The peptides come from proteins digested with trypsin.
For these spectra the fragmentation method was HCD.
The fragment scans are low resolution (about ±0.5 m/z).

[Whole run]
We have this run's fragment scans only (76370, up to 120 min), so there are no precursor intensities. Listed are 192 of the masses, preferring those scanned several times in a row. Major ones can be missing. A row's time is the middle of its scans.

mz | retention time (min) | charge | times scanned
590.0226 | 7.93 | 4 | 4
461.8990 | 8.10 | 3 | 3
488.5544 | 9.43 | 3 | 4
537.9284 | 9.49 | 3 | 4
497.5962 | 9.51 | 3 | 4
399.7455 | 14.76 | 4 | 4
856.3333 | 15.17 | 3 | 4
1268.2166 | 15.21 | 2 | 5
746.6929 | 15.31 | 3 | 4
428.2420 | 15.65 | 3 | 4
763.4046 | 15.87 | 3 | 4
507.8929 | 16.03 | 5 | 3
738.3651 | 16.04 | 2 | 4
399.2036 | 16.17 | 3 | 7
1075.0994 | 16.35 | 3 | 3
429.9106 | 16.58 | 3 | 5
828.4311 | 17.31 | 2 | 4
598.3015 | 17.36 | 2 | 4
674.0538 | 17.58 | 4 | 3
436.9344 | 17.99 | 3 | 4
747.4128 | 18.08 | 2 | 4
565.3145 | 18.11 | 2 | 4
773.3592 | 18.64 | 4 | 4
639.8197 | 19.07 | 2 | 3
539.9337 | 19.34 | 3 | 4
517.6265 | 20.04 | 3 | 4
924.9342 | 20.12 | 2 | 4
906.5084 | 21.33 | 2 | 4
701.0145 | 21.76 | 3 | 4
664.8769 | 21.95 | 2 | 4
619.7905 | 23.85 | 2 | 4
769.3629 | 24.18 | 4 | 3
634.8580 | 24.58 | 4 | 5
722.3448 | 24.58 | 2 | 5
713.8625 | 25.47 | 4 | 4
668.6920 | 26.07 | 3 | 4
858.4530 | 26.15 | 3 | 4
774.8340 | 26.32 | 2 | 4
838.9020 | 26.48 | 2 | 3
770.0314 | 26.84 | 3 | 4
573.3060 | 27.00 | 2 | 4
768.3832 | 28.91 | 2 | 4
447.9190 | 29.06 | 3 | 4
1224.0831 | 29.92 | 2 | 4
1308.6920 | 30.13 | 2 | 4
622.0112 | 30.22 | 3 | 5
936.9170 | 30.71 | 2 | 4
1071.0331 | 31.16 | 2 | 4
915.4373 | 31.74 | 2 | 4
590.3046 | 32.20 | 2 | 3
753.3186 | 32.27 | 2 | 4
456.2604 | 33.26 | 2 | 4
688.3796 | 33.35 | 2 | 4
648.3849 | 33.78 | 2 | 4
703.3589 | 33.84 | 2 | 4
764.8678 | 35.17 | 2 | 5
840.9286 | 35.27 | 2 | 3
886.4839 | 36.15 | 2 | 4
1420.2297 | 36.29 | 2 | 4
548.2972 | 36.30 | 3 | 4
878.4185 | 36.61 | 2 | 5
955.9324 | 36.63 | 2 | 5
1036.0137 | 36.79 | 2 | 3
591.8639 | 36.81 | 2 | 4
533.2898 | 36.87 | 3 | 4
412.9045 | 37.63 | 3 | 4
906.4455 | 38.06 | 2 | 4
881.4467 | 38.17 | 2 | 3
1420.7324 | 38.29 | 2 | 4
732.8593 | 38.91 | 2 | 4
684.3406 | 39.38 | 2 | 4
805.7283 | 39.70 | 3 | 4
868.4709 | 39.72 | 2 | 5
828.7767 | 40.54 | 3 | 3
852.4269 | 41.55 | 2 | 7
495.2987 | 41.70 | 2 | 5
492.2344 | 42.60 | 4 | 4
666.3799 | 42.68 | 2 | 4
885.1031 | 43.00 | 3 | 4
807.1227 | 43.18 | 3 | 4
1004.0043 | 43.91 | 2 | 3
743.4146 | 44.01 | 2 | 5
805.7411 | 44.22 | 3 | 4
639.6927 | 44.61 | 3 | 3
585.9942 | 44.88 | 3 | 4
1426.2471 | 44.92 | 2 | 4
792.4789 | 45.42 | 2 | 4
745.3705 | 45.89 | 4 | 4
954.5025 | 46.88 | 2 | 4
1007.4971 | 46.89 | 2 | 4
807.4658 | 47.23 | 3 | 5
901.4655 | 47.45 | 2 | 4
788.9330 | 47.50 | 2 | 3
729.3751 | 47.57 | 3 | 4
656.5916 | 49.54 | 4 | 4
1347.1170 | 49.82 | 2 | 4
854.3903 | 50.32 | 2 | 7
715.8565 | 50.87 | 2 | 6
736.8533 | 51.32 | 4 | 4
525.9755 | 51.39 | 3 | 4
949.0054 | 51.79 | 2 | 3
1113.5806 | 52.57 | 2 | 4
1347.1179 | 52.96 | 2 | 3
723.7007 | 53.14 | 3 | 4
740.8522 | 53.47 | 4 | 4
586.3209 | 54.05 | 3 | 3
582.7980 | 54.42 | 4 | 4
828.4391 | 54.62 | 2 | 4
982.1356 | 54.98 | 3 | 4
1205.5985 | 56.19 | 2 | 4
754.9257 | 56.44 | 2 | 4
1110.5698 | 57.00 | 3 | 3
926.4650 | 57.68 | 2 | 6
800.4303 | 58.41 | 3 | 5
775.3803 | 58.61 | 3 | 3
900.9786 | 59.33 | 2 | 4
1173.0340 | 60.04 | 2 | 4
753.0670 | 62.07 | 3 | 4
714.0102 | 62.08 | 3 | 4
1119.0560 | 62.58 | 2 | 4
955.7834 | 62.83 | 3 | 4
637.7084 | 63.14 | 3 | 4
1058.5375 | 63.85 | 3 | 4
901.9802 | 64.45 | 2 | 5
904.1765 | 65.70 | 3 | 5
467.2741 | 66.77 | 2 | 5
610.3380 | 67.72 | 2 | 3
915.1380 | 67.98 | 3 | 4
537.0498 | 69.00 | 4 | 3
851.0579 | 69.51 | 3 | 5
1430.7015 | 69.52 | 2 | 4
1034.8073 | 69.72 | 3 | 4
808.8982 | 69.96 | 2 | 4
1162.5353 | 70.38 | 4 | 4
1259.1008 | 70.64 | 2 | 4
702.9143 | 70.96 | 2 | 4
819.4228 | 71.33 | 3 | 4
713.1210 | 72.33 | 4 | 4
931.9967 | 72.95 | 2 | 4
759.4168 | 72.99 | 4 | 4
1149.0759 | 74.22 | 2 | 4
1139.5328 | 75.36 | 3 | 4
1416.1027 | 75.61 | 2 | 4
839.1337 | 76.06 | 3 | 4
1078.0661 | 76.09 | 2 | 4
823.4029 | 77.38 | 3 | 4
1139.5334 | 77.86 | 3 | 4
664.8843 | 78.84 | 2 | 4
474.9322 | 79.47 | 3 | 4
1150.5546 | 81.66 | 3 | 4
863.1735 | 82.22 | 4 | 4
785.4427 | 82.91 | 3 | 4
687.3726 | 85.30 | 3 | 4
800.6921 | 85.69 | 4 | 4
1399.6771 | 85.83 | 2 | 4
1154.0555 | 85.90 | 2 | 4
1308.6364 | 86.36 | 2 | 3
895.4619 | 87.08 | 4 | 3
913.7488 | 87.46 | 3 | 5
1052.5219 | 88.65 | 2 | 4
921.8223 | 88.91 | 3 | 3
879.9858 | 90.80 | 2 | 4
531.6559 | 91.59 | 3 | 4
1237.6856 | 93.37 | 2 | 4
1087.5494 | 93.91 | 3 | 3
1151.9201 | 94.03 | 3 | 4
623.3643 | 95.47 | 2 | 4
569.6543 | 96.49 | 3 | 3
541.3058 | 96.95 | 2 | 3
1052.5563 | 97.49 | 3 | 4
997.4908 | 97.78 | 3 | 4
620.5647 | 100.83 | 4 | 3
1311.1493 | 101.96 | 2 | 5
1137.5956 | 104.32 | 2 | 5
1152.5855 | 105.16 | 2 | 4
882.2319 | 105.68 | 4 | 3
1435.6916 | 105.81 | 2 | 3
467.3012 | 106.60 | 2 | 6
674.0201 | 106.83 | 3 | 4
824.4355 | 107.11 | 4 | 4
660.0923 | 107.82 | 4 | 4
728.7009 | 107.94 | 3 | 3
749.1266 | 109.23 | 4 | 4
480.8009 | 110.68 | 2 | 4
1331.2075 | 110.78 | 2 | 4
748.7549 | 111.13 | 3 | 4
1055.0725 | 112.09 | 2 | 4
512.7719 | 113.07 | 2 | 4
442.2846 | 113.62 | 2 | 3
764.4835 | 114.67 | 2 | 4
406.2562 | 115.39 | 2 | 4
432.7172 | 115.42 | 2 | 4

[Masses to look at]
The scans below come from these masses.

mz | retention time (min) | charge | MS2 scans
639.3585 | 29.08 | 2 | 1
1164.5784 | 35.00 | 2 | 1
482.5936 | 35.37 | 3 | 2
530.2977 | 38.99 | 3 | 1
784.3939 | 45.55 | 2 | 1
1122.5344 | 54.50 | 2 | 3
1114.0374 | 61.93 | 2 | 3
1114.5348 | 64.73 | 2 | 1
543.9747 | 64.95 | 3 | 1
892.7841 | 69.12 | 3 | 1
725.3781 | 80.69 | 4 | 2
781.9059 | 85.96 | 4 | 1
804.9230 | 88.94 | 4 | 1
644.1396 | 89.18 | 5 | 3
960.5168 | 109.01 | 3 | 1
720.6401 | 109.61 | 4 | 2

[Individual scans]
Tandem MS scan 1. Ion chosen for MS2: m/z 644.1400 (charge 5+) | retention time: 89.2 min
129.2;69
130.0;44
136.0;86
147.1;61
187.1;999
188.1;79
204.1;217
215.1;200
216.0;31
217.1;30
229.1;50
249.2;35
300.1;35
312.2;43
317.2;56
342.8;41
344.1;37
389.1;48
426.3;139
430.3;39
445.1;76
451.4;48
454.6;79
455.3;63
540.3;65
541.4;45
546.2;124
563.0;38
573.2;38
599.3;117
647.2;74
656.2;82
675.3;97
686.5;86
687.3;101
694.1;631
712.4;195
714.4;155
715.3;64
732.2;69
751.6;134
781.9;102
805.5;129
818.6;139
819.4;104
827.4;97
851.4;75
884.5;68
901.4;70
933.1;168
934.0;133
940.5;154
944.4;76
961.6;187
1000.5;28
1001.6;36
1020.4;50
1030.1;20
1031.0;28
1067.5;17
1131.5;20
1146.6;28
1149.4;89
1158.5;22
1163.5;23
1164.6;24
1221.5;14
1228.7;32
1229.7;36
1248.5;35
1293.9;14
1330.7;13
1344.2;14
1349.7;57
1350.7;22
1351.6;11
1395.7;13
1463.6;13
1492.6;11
Assigned peaks: 147.1 (y1 +K); 204.1 (y2 +G); 317.2 (y3 +I); 430.3 (y4 +L); 901.4 (y8); 451.4 (y8++); 1000.5 (y9 +V); 1163.5 (y10 +Y); 1349.7 (y12 +GE); 675.3 (y12++); 933.1 (y17++); 961.6 (y18++ +G); 1030.1 (y19++ +H); 687.3 (y19+++); 215.1 (b2 +TI); 445.1 (b4 +DD); 129.2 (y1-H2O); 300.1 (y3-NH3); 1146.6 (y10-NH3); 312.2 (b3-H2O); 827.4 (b7-H2O); 187.1 (a2); 136.0 (imm Y); 1350.7 (y12 13C)
Sequence: TIDDPRFSIIHGPFSALGEYVAERDLIGK
Estimated confidence: 0.99

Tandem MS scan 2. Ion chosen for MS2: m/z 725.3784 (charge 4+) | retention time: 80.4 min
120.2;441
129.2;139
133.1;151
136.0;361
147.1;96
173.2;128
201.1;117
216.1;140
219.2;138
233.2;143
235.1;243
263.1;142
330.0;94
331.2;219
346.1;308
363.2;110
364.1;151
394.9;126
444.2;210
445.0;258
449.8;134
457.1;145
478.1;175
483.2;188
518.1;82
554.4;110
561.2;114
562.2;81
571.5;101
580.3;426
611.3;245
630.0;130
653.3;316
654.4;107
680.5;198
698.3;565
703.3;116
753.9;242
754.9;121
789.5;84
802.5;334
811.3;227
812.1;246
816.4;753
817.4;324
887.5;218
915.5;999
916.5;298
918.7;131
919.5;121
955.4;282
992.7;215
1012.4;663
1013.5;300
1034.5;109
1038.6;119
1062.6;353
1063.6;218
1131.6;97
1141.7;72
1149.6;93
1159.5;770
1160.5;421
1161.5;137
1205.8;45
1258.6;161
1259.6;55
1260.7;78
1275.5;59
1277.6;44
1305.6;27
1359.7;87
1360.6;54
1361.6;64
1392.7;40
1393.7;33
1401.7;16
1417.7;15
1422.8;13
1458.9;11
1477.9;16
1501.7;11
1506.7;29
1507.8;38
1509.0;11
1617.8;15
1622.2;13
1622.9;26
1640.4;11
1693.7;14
Assigned peaks: 147.1 (y1 +K); 346.1 (y3 +AQ); 483.2 (y4 +H); 611.3 (y6 +GA); 698.3 (y7 +S); 811.3 (y8 +L); 449.8 (y9++ +S); 955.4 (y10 +G); 1012.4 (y11 +G); 1159.5 (y12 +F); 580.3 (y12++); 1258.6 (y13 +V); 630.0 (y13++); 1359.7 (y14 +T); 680.5 (y14++); 1506.7 (y15 +F); 753.9 (y15++); 653.3 (b6); 816.4 (b7 +Y); 915.5 (b8 +V); 1062.6 (b9 +F); 1149.6 (b10 +S); 1277.6 (b11 +Q); 1392.7 (b12 +D); 802.5 (y16-H2O++); 1131.6 (b10-H2O); 1260.7 (b11-NH3); 1622.9 (b14-H2O); 887.5 (a8); 554.4 (b5 or y5); 120.2 (imm F); 136.0 (imm Y); 654.4 (b6 13C); 817.4 (b7 13C); 916.5 (b8 13C); 1013.5 (y11 13C); 1063.6 (b9 13C); 1160.5 (y12 13C); 1360.6 (y14 13C); 1393.7 (b12 13C)
Sequence: INGRLVYVFSQDFTVFGGSLSGAHAQK
Estimated confidence: 0.99

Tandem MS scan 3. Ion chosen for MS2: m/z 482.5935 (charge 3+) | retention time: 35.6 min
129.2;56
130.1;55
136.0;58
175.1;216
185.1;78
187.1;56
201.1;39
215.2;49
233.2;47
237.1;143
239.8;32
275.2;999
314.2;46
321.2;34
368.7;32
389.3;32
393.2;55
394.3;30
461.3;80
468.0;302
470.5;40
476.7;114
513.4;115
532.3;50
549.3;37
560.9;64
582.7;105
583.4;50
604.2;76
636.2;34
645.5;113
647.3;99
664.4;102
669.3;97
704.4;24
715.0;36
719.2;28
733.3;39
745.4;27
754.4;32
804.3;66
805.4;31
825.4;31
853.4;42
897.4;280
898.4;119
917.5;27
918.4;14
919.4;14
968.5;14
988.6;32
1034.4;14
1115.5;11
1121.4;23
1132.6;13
Assigned peaks: 175.1 (y1 +R); 239.8 (y3++ +FR); 275.2 (y4++ +A); 664.4 (y5 +D); 389.3 (y6++ +I); 513.4 (y8++ +FT); 669.3 (b5); 897.4 (b7 +ID); 968.5 (b8 +A); 1115.5 (b9 +F); 314.2 (y2-NH3); 461.3 (y3-NH3); 532.3 (y4-NH3); 647.3 (y5-NH3); 237.1 (a2); 393.2 (a3); 582.7 (y9-H2O++ or y9-NH3++); 476.7 (prec-H2O+++); 136.0 (imm Y); 898.4 (b7 13C)
Sequence: TYRFTIDAFRR
Estimated confidence: 0.99

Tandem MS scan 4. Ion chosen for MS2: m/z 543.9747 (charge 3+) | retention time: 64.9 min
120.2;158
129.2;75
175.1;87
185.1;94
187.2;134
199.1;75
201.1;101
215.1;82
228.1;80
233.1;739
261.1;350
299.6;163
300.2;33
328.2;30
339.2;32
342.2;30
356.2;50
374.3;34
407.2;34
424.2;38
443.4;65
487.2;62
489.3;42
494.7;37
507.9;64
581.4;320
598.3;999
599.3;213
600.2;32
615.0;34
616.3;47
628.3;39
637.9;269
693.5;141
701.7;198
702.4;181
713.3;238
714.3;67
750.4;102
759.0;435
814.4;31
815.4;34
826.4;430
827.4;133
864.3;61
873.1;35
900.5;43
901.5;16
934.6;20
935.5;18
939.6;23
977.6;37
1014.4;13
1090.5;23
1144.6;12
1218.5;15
Assigned peaks: 175.1 (y1 +R); 487.2 (y4 +AQL); 443.4 (y7++ +RIE); 581.4 (y9++ +FE); 637.9 (y10++ +L); 701.7 (y11++ +Q); 759.0 (y12++ +N); 228.1 (b2 +IN); 356.2 (b3 +Q); 901.5 (b7); 328.2 (a3); 598.3 (b5-H2O or y5-H2O); 750.4 (y12-NH3++ or y12-H2O++); 120.2 (imm F)
Sequence: INQLFERIEAQLR
Estimated confidence: 0.99

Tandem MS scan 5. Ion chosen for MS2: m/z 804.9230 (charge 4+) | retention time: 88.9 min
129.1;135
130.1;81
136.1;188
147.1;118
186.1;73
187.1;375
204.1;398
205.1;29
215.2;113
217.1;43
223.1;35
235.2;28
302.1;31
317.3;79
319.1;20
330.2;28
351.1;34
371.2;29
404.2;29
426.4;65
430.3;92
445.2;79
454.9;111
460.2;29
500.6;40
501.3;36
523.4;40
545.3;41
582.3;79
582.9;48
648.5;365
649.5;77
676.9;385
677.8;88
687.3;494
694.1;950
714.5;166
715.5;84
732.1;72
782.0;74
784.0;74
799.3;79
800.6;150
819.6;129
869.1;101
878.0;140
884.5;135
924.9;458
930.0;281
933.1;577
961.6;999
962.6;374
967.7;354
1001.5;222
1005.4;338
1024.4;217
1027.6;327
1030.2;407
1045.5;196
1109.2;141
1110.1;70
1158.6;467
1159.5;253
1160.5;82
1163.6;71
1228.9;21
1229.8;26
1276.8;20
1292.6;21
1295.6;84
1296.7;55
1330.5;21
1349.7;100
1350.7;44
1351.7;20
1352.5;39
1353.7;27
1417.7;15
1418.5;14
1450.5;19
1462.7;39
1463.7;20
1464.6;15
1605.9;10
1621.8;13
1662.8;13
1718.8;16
Same neutral mass as scan 1, in a different charge state and at about the same time. Recurring here: scan 1's y3, y4, y10, y12, y17++, y18++, y19++ and y19+++.
Assigned peaks: 147.1 (y1 +K); 204.1 (y2 +G); 317.3 (y3 +I); 430.3 (y4 +L); 545.3 (y5 +D); 351.1 (y6++ +R); 1163.6 (y10); 582.3 (y10++); 1292.6 (y11 +E); 1349.7 (y12 +G); 1462.7 (y13 +L); 732.1 (y13++); 933.1 (y17++); 961.6 (y18++ +G); 1030.2 (y19++ +H); 687.3 (y19+++); 924.9 (y25+++); 1001.5 (y27+++ +DD); 215.2 (b2 +TI); 330.2 (b3 +D); 445.2 (b4 +D); 1045.5 (b9); 523.4 (b9++); 1295.6 (b11 +IH); 648.5 (b11++); 1352.5 (b12 +G); 676.9 (b12++); 878.0 (b16++); 1027.6 (b19++ +LGE); 1109.2 (b20++ +Y); 930.0 (b25+++); 967.7 (b26+++ +L); 1005.4 (b27+++ +I); 1024.4 (b28+++ +G); 129.1 (y1-H2O); 186.1 (y2-H2O); 869.1 (b16-H2O++); 187.1 (a2); 302.1 (a3); 884.5 (y16++ or y8-NH3); 1158.6 (b10 or b21++); 800.6 (prec-H2O++++); 136.1 (imm Y); 1296.7 (b11 13C); 1350.7 (y12 13C); 1353.7 (b12 13C); 1463.7 (y13 13C)
Sequence: TIDDPRFSIIHGPFSALGEYVAERDLIGK
Estimated confidence: 0.99

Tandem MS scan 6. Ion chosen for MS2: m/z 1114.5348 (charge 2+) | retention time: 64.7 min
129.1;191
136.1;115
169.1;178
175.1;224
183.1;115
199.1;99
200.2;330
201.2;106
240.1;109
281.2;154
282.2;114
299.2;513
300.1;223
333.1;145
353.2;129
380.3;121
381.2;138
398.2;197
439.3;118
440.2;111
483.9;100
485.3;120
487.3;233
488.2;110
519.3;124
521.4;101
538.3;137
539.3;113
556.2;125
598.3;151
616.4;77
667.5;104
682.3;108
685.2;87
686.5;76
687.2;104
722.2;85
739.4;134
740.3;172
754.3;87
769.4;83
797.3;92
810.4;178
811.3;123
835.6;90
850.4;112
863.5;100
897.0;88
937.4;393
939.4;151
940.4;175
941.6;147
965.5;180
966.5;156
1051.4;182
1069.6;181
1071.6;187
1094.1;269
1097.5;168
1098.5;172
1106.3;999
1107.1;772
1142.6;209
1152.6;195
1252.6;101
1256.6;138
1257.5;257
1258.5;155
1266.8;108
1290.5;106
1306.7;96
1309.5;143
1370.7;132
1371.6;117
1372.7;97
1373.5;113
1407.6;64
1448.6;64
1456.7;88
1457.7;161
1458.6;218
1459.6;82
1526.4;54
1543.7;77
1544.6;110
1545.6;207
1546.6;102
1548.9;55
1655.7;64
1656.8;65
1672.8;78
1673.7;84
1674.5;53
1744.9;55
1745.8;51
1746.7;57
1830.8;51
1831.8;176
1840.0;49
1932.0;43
Assigned peaks: nothing assigned
Sequence: no peptide assigned

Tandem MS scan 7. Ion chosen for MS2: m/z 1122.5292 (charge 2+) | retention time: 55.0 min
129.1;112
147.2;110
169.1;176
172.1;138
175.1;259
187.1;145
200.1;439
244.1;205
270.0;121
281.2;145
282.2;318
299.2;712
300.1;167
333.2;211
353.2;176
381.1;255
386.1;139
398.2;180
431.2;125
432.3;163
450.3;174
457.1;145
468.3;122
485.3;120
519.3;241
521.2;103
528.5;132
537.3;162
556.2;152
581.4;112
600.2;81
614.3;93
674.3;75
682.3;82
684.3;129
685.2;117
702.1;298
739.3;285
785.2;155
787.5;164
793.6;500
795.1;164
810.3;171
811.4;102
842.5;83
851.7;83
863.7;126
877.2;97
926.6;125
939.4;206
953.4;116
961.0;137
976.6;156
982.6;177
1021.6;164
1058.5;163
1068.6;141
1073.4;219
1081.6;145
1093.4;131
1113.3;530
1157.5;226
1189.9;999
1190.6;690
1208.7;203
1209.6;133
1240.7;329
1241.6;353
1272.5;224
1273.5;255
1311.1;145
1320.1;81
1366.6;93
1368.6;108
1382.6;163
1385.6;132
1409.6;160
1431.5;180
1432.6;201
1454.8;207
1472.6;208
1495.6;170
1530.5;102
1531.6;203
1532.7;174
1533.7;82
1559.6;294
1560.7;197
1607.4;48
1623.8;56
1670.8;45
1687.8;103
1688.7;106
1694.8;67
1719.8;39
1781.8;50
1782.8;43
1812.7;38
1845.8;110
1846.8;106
Assigned peaks: 175.1 (y1 +R); 333.2 (y3 +GT); 432.3 (y4 +V); 519.3 (y5 +S); 682.3 (y6 +Y); 739.3 (y7 +G); 810.3 (y8 +A); 939.4 (y9 +E); 1157.5 (y11 +AM[Oxidation]); 1272.5 (y12 +D); 1385.6 (y13 +L); 1472.6 (y14 +S); 1559.6 (y15 +S); 1688.7 (y16 +Q[Deamidated]); 1846.8 (y18 +SA); 1058.5 (y21++ +AVV); 200.1 (b2 +QA); 299.2 (b3 +V); 398.2 (b4 +V); 485.3 (b5 +S); 556.2 (b6 +A); 1812.7 (b18); 1670.8 (y16-H2O); 281.2 (b3-H2O); 282.2 (b3-NH3); 381.1 (b4-NH3); 468.3 (b5-NH3); 172.1 (a2); 1113.3 (prec-H2O++); 811.4 (y8 13C); 1560.7 (y15 13C)
Sequence: QAVVSAQ[Deamidated]SSLDAM[Oxidation]EAGYSVGTR
Estimated confidence: 0.75
Other contenders: QAVVSAQSSLDAM[Oxidation]EAGYSVGTR selected as M+1, probability 0.25
The 1 Da shift has two readings: isotope or deamidation.

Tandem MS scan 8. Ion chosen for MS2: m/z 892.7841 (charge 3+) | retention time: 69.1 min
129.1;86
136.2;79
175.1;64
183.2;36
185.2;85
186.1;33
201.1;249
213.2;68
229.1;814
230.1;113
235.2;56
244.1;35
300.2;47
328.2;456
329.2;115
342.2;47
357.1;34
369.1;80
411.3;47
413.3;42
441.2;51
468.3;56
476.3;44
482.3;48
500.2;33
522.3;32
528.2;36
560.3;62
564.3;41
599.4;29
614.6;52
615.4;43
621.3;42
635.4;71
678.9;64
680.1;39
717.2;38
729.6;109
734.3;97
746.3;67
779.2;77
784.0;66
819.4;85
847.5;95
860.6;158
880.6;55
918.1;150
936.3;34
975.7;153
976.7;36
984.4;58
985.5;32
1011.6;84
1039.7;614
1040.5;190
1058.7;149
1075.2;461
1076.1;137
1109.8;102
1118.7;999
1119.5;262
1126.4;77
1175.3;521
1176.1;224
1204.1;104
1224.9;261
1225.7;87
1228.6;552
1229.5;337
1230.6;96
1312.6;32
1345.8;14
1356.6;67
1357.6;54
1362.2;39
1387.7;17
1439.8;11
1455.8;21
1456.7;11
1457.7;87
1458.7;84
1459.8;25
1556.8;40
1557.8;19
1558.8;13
Assigned peaks: 175.1 (y1 +R); 476.3 (y4 +VMA); 734.3 (y6 +EE); 847.5 (y7 +I); 984.4 (y8 +H); 1228.6 (y10 +PF); 1356.6 (y11 +K); 678.9 (y11++); 1457.7 (y12 +T); 729.6 (y12++); 1556.8 (y13 +V); 779.2 (y13++); 860.6 (y14++ +Y); 918.1 (y15++ +D); 975.7 (y16++ +D); 1039.7 (y18++ +GA); 1075.2 (y19++ +A); 1118.7 (y20++ +S); 1175.3 (y21++ +L); 1224.9 (y22++ +V); 229.1 (b2 +VE); 328.2 (b3 +V); 441.2 (b4 +L); 528.2 (b5 +S); 599.4 (b6 +A); 1109.8 (y20-H2O++); 201.1 (a2); 136.2 (imm Y); 985.5 (y8 13C); 1229.5 (y10 13C); 1357.6 (y11 13C); 1458.7 (y12 13C); 1557.8 (y13 13C)
Sequence: VEVLSAGADDYVTKPFHIEEVMAR
Estimated confidence: 0.99

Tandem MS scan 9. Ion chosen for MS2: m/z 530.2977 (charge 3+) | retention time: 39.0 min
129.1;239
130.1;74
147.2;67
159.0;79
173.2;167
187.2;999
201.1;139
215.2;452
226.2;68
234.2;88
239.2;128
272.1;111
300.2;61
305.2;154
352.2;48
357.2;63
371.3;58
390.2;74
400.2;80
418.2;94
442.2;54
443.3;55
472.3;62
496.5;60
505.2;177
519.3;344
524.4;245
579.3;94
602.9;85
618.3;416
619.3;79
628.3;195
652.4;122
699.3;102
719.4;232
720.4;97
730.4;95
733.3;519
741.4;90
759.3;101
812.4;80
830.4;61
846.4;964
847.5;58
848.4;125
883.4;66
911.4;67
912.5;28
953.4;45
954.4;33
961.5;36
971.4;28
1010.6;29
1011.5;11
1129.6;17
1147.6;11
Assigned peaks: 147.2 (y1 +K); 234.2 (y2 +S); 305.2 (y3 +A); 418.2 (y4 +I); 519.3 (y5 +T); 618.3 (y6 +V); 719.4 (y7 +T); 848.4 (y8 +E); 961.5 (y9 +L); 1147.6 (y11 +N[Deamidated]A); 759.3 (y14++ +EKI); 201.1 (b2 +AE); 442.2 (b4 +KI); 628.3 (b6 +N[Deamidated]A); 741.4 (b7 +L); 371.3 (b7++); 971.4 (b9 +ET); 129.1 (y1-H2O); 400.2 (y4-H2O); 830.4 (y8-H2O); 472.3 (y9-H2O++); 1129.6 (y11-H2O); 953.4 (b9-H2O); 173.2 (a2); 524.4 (prec-H2O+++); 619.3 (y6 13C); 720.4 (y7 13C); 954.4 (b9-H2O 13C)
Sequence: AEKIN[Deamidated]ALETVTIASK
Estimated confidence: 0.95

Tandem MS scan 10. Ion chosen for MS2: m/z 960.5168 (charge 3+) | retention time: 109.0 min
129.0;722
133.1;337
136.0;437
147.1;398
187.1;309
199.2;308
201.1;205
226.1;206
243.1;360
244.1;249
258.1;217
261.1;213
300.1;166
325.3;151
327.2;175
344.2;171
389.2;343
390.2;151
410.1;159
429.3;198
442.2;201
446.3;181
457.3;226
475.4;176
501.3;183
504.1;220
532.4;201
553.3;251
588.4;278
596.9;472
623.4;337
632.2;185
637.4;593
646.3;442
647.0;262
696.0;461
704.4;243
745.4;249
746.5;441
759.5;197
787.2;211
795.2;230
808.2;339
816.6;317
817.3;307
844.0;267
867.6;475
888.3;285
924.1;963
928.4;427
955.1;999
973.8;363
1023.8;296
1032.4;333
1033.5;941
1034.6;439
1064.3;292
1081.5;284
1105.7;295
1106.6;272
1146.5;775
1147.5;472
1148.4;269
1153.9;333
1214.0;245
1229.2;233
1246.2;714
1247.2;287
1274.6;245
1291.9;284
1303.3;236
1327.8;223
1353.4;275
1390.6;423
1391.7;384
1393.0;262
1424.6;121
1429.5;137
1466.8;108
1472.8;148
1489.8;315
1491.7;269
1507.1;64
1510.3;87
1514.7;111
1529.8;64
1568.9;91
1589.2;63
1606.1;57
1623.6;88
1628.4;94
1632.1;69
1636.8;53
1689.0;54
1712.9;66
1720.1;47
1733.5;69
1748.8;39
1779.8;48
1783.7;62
Assigned peaks: 147.1 (y1 +K); 389.2 (y3 +LE); 504.1 (y4 +D); 704.4 (y6 +EA); 1033.5 (y9 +SEI); 1146.5 (y10 +I); 1274.6 (y11 +K); 1489.8 (y13 +TN); 745.4 (y13++); 795.2 (y14++ +V); 888.3 (y16++ +SV); 457.3 (b4); 1105.7 (b9); 553.3 (b9++); 596.9 (b10++ +S); 646.3 (b11++ +V); 1390.6 (b12 +V); 696.0 (b12++); 1491.7 (b13 +T); 746.5 (b13++); 1606.1 (b14 +N); 867.6 (b15++ +K); 924.1 (b16++ +I); 1032.4 (b18++ +SE); 1246.2 (b22++); 129.0 (y1-H2O); 258.1 (y2-H2O); 199.2 (a2); 429.3 (a4); 1034.6 (y9 13C); 1147.5 (y10 13C); 1391.7 (b12 13C)
Sequence: ILDDLRHLESVVTNKISEIEADLEK
Estimated confidence: 0.99

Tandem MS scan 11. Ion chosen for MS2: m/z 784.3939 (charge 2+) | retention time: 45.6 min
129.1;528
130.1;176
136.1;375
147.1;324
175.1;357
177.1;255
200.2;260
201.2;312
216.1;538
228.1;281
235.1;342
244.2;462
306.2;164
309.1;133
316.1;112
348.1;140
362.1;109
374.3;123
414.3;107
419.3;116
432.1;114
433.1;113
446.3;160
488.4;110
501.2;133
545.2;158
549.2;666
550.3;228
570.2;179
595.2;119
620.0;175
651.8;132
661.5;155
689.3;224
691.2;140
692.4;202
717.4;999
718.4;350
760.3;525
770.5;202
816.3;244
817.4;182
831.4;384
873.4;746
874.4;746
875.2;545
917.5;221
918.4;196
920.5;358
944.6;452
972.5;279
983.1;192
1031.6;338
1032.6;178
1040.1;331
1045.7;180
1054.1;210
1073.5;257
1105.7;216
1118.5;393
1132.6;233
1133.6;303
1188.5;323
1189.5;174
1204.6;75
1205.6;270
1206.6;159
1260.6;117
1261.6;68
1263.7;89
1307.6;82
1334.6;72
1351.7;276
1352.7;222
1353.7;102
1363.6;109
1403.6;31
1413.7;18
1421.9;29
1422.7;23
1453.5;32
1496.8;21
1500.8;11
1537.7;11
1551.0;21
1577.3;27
Assigned peaks: 147.1 (y1 +K); 549.2 (y5); 717.4 (y7 +PA); 831.4 (y8 +N); 944.6 (y9 +L); 1031.6 (y10 +S); 1118.5 (y11 +S); 1205.6 (y12 +S); 1363.6 (y14 +GT); 1421.9 (b15); 129.1 (y1-H2O); 348.1 (y3-NH3); 1188.5 (y12-NH3); 244.2 (b3-H2O); 432.1 (b5-H2O); 1403.6 (b15-H2O); 177.1 (a2); 550.3 (y5 13C); 718.4 (y7 13C); 1032.6 (y10 13C); 1189.5 (y12-NH3 13C); 1206.6 (y12 13C); 1422.7 (b15 13C)
Sequence: GFGTSSSLNPAPSAFK
Estimated confidence: 0.98

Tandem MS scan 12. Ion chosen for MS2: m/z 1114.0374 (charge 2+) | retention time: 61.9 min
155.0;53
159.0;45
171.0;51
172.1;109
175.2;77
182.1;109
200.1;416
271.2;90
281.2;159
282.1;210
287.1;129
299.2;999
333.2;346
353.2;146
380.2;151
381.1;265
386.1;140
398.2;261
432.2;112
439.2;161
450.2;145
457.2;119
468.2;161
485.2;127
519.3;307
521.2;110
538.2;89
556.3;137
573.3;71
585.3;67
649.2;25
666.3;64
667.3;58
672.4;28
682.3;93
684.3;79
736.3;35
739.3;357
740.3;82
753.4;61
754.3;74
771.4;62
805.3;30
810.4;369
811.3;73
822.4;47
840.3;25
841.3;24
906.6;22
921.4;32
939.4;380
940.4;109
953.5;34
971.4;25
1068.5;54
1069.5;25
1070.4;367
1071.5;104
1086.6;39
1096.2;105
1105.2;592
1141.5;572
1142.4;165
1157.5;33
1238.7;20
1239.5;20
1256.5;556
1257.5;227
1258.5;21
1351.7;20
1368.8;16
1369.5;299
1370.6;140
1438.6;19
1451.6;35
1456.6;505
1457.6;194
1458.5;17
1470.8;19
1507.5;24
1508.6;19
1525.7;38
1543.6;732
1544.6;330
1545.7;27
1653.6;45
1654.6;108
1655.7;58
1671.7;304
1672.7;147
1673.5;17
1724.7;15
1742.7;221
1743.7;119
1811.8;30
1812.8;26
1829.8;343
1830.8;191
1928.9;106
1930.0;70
Assigned peaks: 175.2 (y1 +R); 333.2 (y3 +GT); 432.2 (y4 +V); 519.3 (y5 +S); 682.3 (y6 +Y); 739.3 (y7 +G); 810.4 (y8 +A); 939.4 (y9 +E); 1070.4 (y10 +M); 1141.5 (y11 +A); 1256.5 (y12 +D); 1369.5 (y13 +L); 1456.6 (y14 +S); 1543.6 (y15 +S); 1671.7 (y16 +Q); 1742.7 (y17 +A); 1829.8 (y18 +S); 1928.9 (y19 +V); 200.1 (b2 +QA); 299.2 (b3 +V); 398.2 (b4 +V); 485.2 (b5 +S); 556.3 (b6 +A); 684.3 (b7 +Q); 771.4 (b8 +S); 971.4 (b10 +SL); 1086.6 (b11 +D); 1157.5 (b12 +A); 1545.7 (b16); 921.4 (y9-H2O); 1239.5 (y12-NH3); 1351.7 (y13-H2O); 1438.6 (y14-H2O); 1525.7 (y15-H2O); 1653.6 (y16-H2O); 1654.6 (y16-NH3); 1724.7 (y17-H2O); 1811.8 (y18-H2O); 182.1 (b2-H2O); 281.2 (b3-H2O); 282.1 (b3-NH3); 380.2 (b4-H2O); 381.1 (b4-NH3); 468.2 (b5-NH3); 538.2 (b6-H2O); 666.3 (b7-H2O); 753.4 (b8-H2O); 754.3 (b8-NH3); 840.3 (b9-H2O); 953.5 (b10-H2O); 1068.5 (b11-H2O); 1470.8 (b15-H2O); 172.1 (a2); 271.2 (a3); 457.2 (a5); 1105.2 (prec-H2O++); 740.3 (y7 13C); 811.3 (y8 13C); 940.4 (y9 13C); 1071.5 (y10 13C); 1142.4 (y11 13C); 1257.5 (y12 13C); 1370.6 (y13 13C); 1457.6 (y14 13C); 1544.6 (y15 13C); 1655.7 (y16-NH3 13C); 1672.7 (y16 13C); 1743.7 (y17 13C); 1830.8 (y18 13C); 1930.0 (y19 13C)
Sequence: QAVVSAQSSLDAMEAGYSVGTR
Estimated confidence: 0.99

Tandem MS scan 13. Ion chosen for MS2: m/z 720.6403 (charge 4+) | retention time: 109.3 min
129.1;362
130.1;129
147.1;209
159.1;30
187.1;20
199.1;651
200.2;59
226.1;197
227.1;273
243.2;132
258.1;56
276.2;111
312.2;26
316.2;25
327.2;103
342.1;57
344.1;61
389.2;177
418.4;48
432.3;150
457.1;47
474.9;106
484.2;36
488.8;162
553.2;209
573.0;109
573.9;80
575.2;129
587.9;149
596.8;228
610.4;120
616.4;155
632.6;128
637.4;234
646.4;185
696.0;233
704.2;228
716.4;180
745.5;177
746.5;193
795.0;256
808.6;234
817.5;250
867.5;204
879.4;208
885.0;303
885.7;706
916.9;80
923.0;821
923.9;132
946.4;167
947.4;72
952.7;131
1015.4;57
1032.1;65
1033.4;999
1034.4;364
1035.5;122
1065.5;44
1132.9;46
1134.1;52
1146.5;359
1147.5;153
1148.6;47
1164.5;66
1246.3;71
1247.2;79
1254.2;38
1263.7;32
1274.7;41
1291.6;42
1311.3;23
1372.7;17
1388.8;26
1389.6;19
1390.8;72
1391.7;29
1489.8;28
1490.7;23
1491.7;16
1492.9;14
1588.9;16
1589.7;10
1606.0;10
The same neutral mass as scan 10, at another charge and at about the same time. The peaks in common include that scan's b22++, y1, y3, y6, y9, y10, y13 and y13++.
Assigned peaks: 147.1 (y1 +K); 276.2 (y2 +E); 389.2 (y3 +L); 575.2 (y5 +AD); 704.2 (y6 +E); 817.5 (y7 +I); 946.4 (y8 +E); 1033.4 (y9 +S); 1146.5 (y10 +I); 1388.8 (y12 +NK); 1489.8 (y13 +T); 745.5 (y13++); 1588.9 (y14 +V); 952.7 (y17++ +ESV); 808.6 (y21+++); 885.0 (y23+++ +DD); 923.0 (y24+++ +L); 227.1 (b2 +IL); 342.1 (b3 +D); 457.1 (b4 +D); 432.3 (b7++ +LRH); 488.8 (b8++ +L); 596.8 (b10++ +ES); 1291.6 (b11 +V); 646.4 (b11++); 1390.8 (b12 +V); 696.0 (b12++); 1491.7 (b13 +T); 746.5 (b13++); 867.5 (b15++ +NK); 616.4 (b16+++ +I); 1032.1 (b18++ +SE); 1246.3 (b22++); 129.1 (y1-H2O); 258.1 (y2-H2O); 1015.4 (y9-H2O); 199.1 (a2); 1164.5 (a10); 1263.7 (a11); 553.2 (b9++ or b5-NH3); 716.4 (prec-H2O++++); 947.4 (y8 13C); 1034.4 (y9 13C); 1147.5 (y10 13C); 1389.6 (y12 13C); 1391.7 (b12 13C); 1490.7 (y13 13C); 1492.9 (b13 13C); 1589.7 (y14 13C)
Sequence: ILDDLRHLESVVTNKISEIEADLEK
Estimated confidence: 0.99

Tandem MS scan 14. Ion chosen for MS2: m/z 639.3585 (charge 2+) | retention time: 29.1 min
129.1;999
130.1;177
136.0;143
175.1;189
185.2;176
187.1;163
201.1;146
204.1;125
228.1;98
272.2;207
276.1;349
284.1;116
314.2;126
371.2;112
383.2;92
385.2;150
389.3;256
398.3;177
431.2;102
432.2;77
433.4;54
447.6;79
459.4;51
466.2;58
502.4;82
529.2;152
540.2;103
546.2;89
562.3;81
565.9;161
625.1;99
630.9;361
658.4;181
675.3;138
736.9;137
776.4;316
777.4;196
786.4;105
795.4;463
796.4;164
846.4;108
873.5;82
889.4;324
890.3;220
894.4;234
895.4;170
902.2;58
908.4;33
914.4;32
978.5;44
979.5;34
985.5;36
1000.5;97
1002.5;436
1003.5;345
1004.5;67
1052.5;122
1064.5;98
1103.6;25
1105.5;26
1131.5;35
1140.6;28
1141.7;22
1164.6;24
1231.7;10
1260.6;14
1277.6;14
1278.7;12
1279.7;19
Assigned peaks: 204.1 (y2 +GK); 431.2 (y4 +VQ); 546.2 (y5 +D); 675.3 (y6 +E); 776.4 (y7 +T); 889.4 (y8 +I); 1002.5 (y9 +L); 565.9 (y10++ +K); 276.1 (b2 +FK); 389.3 (b3 +L); 502.4 (b4 +I); 1131.5 (b10); 129.1 (y1-H2O); 187.1 (y2-NH3); 314.2 (y3-H2O); 529.2 (y5-NH3); 985.5 (y9-NH3); 371.2 (b3-H2O); 1103.6 (a10); 777.4 (y7 13C); 890.3 (y8 13C); 1003.5 (y9 13C)
Sequence: FKLITEDVQGK
Estimated confidence: 0.99

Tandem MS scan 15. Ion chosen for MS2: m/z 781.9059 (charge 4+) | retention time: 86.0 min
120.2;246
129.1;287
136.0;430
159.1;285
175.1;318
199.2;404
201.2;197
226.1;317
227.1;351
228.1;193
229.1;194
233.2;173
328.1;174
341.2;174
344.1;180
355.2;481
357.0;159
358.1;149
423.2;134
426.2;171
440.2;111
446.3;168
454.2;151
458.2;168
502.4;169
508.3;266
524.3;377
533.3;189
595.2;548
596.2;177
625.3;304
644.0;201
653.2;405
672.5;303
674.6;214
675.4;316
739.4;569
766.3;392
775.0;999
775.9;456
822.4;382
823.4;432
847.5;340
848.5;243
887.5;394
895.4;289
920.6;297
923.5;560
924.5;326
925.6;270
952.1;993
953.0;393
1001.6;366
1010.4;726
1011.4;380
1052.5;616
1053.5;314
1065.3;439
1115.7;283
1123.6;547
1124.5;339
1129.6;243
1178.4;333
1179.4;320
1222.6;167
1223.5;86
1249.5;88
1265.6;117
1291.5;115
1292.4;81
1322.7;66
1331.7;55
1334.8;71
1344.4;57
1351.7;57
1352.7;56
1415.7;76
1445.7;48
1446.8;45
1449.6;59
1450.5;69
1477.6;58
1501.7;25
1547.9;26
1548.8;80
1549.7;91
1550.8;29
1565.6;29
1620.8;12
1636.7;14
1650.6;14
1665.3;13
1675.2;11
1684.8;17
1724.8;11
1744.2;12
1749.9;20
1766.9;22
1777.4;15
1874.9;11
Assigned peaks: 175.1 (y1 +R); 423.2 (y3 +TF); 524.3 (y4 +T); 653.2 (y5 +E); 766.3 (y6 +L); 895.4 (y7 +E); 1010.4 (y8 +D); 1123.6 (y9 +I); 1222.6 (y10 +V); 446.3 (b7++); 1249.5 (b10 +LMN); 625.3 (b10++); 1477.6 (b12 +VE); 739.4 (b12++); 1548.8 (b13 +A); 775.0 (b13++); 823.4 (b14++ +P); 887.5 (b15++ +Q); 952.1 (b16++ +E); 1001.6 (b17++ +V); 1115.7 (b19++ +ID); 233.2 (b2-H2O); 1331.7 (b11-NH3); 120.2 (imm F); 136.0 (imm Y); 1011.4 (y8 13C); 1124.5 (y9 13C); 1223.5 (y10 13C); 1549.7 (b13 13C)
Sequence: LHK[Trimethyl]AHYVLMNVEAPQEVIDELETTFR
Estimated confidence: 0.80

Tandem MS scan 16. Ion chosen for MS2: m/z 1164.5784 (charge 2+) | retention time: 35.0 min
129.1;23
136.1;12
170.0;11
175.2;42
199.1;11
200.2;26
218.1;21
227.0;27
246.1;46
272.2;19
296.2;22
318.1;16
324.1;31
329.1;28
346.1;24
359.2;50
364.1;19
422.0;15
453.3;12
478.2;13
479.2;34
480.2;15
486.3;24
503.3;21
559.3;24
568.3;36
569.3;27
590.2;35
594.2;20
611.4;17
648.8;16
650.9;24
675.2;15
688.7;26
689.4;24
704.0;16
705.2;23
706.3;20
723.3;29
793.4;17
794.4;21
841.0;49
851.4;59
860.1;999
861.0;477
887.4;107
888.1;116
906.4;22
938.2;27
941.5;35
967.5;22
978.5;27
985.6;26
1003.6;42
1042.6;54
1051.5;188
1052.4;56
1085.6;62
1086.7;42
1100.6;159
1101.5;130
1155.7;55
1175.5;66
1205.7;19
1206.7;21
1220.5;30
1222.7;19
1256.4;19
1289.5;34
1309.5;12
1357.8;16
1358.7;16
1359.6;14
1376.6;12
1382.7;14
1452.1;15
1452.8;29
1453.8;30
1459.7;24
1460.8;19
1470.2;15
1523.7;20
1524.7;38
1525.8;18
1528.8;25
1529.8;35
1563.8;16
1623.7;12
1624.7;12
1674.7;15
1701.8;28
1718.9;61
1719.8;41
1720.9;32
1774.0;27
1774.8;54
Assigned peaks: 175.2 (y1 +R); 272.2 (y2 +P); 329.1 (y3 +G); 594.2 (y5 +QH); 793.4 (y7 +AQ); 906.4 (y8 +L); 1003.6 (y9 +P); 559.3 (y10++ +N); 1289.5 (y12 +DG); 1452.8 (y13 +Y); 1523.7 (y14 +A); 1051.5 (y19++); 227.0 (b2 +LL); 324.1 (b3 +P); 590.2 (b5 +EH); 985.6 (y9-H2O); 1100.6 (y10-NH3); 296.2 (a3); 1101.5 (y10-NH3 13C); 1453.8 (y13 13C)
Sequence: LLPEHDVAYDGNPLAQQHGPR selected as M+1
Estimated confidence: 0.55
Other contenders: LLPEHDVAYDGN[Deamidated]PLAQQHGPR, probability 0.15; LLPEHDVAYDGNPLAQ[Deamidated]QHGPR, probability 0.05

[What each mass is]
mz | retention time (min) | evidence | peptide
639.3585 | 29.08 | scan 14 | FKLITEDVQGK
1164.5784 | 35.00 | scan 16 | LLPEHDVAYDGNPLAQQHGPR selected as M+1 (uncertain)
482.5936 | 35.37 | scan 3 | TYRFTIDAFRR
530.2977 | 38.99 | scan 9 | AEKIN[Deamidated]ALETVTIASK
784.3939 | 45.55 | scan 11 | GFGTSSSLNPAPSAFK
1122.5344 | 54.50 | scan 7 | QAVVSAQ[Deamidated]SSLDAM[Oxidation]EAGYSVGTR (uncertain)
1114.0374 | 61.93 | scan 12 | QAVVSAQSSLDAMEAGYSVGTR
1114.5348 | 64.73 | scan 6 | no label
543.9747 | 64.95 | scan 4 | INQLFERIEAQLR
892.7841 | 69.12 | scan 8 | VEVLSAGADDYVTKPFHIEEVMAR
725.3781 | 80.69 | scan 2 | INGRLVYVFSQDFTVFGGSLSGAHAQK
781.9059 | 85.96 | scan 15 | LHK[Trimethyl]AHYVLMNVEAPQEVIDELETTFR (uncertain)
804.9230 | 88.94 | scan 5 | TIDDPRFSIIHGPFSALGEYVAERDLIGK
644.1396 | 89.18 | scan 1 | TIDDPRFSIIHGPFSALGEYVAERDLIGK
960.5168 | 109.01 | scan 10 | ILDDLRHLESVVTNKISEIEADLEK
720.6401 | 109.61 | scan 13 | ILDDLRHLESVVTNKISEIEADLEK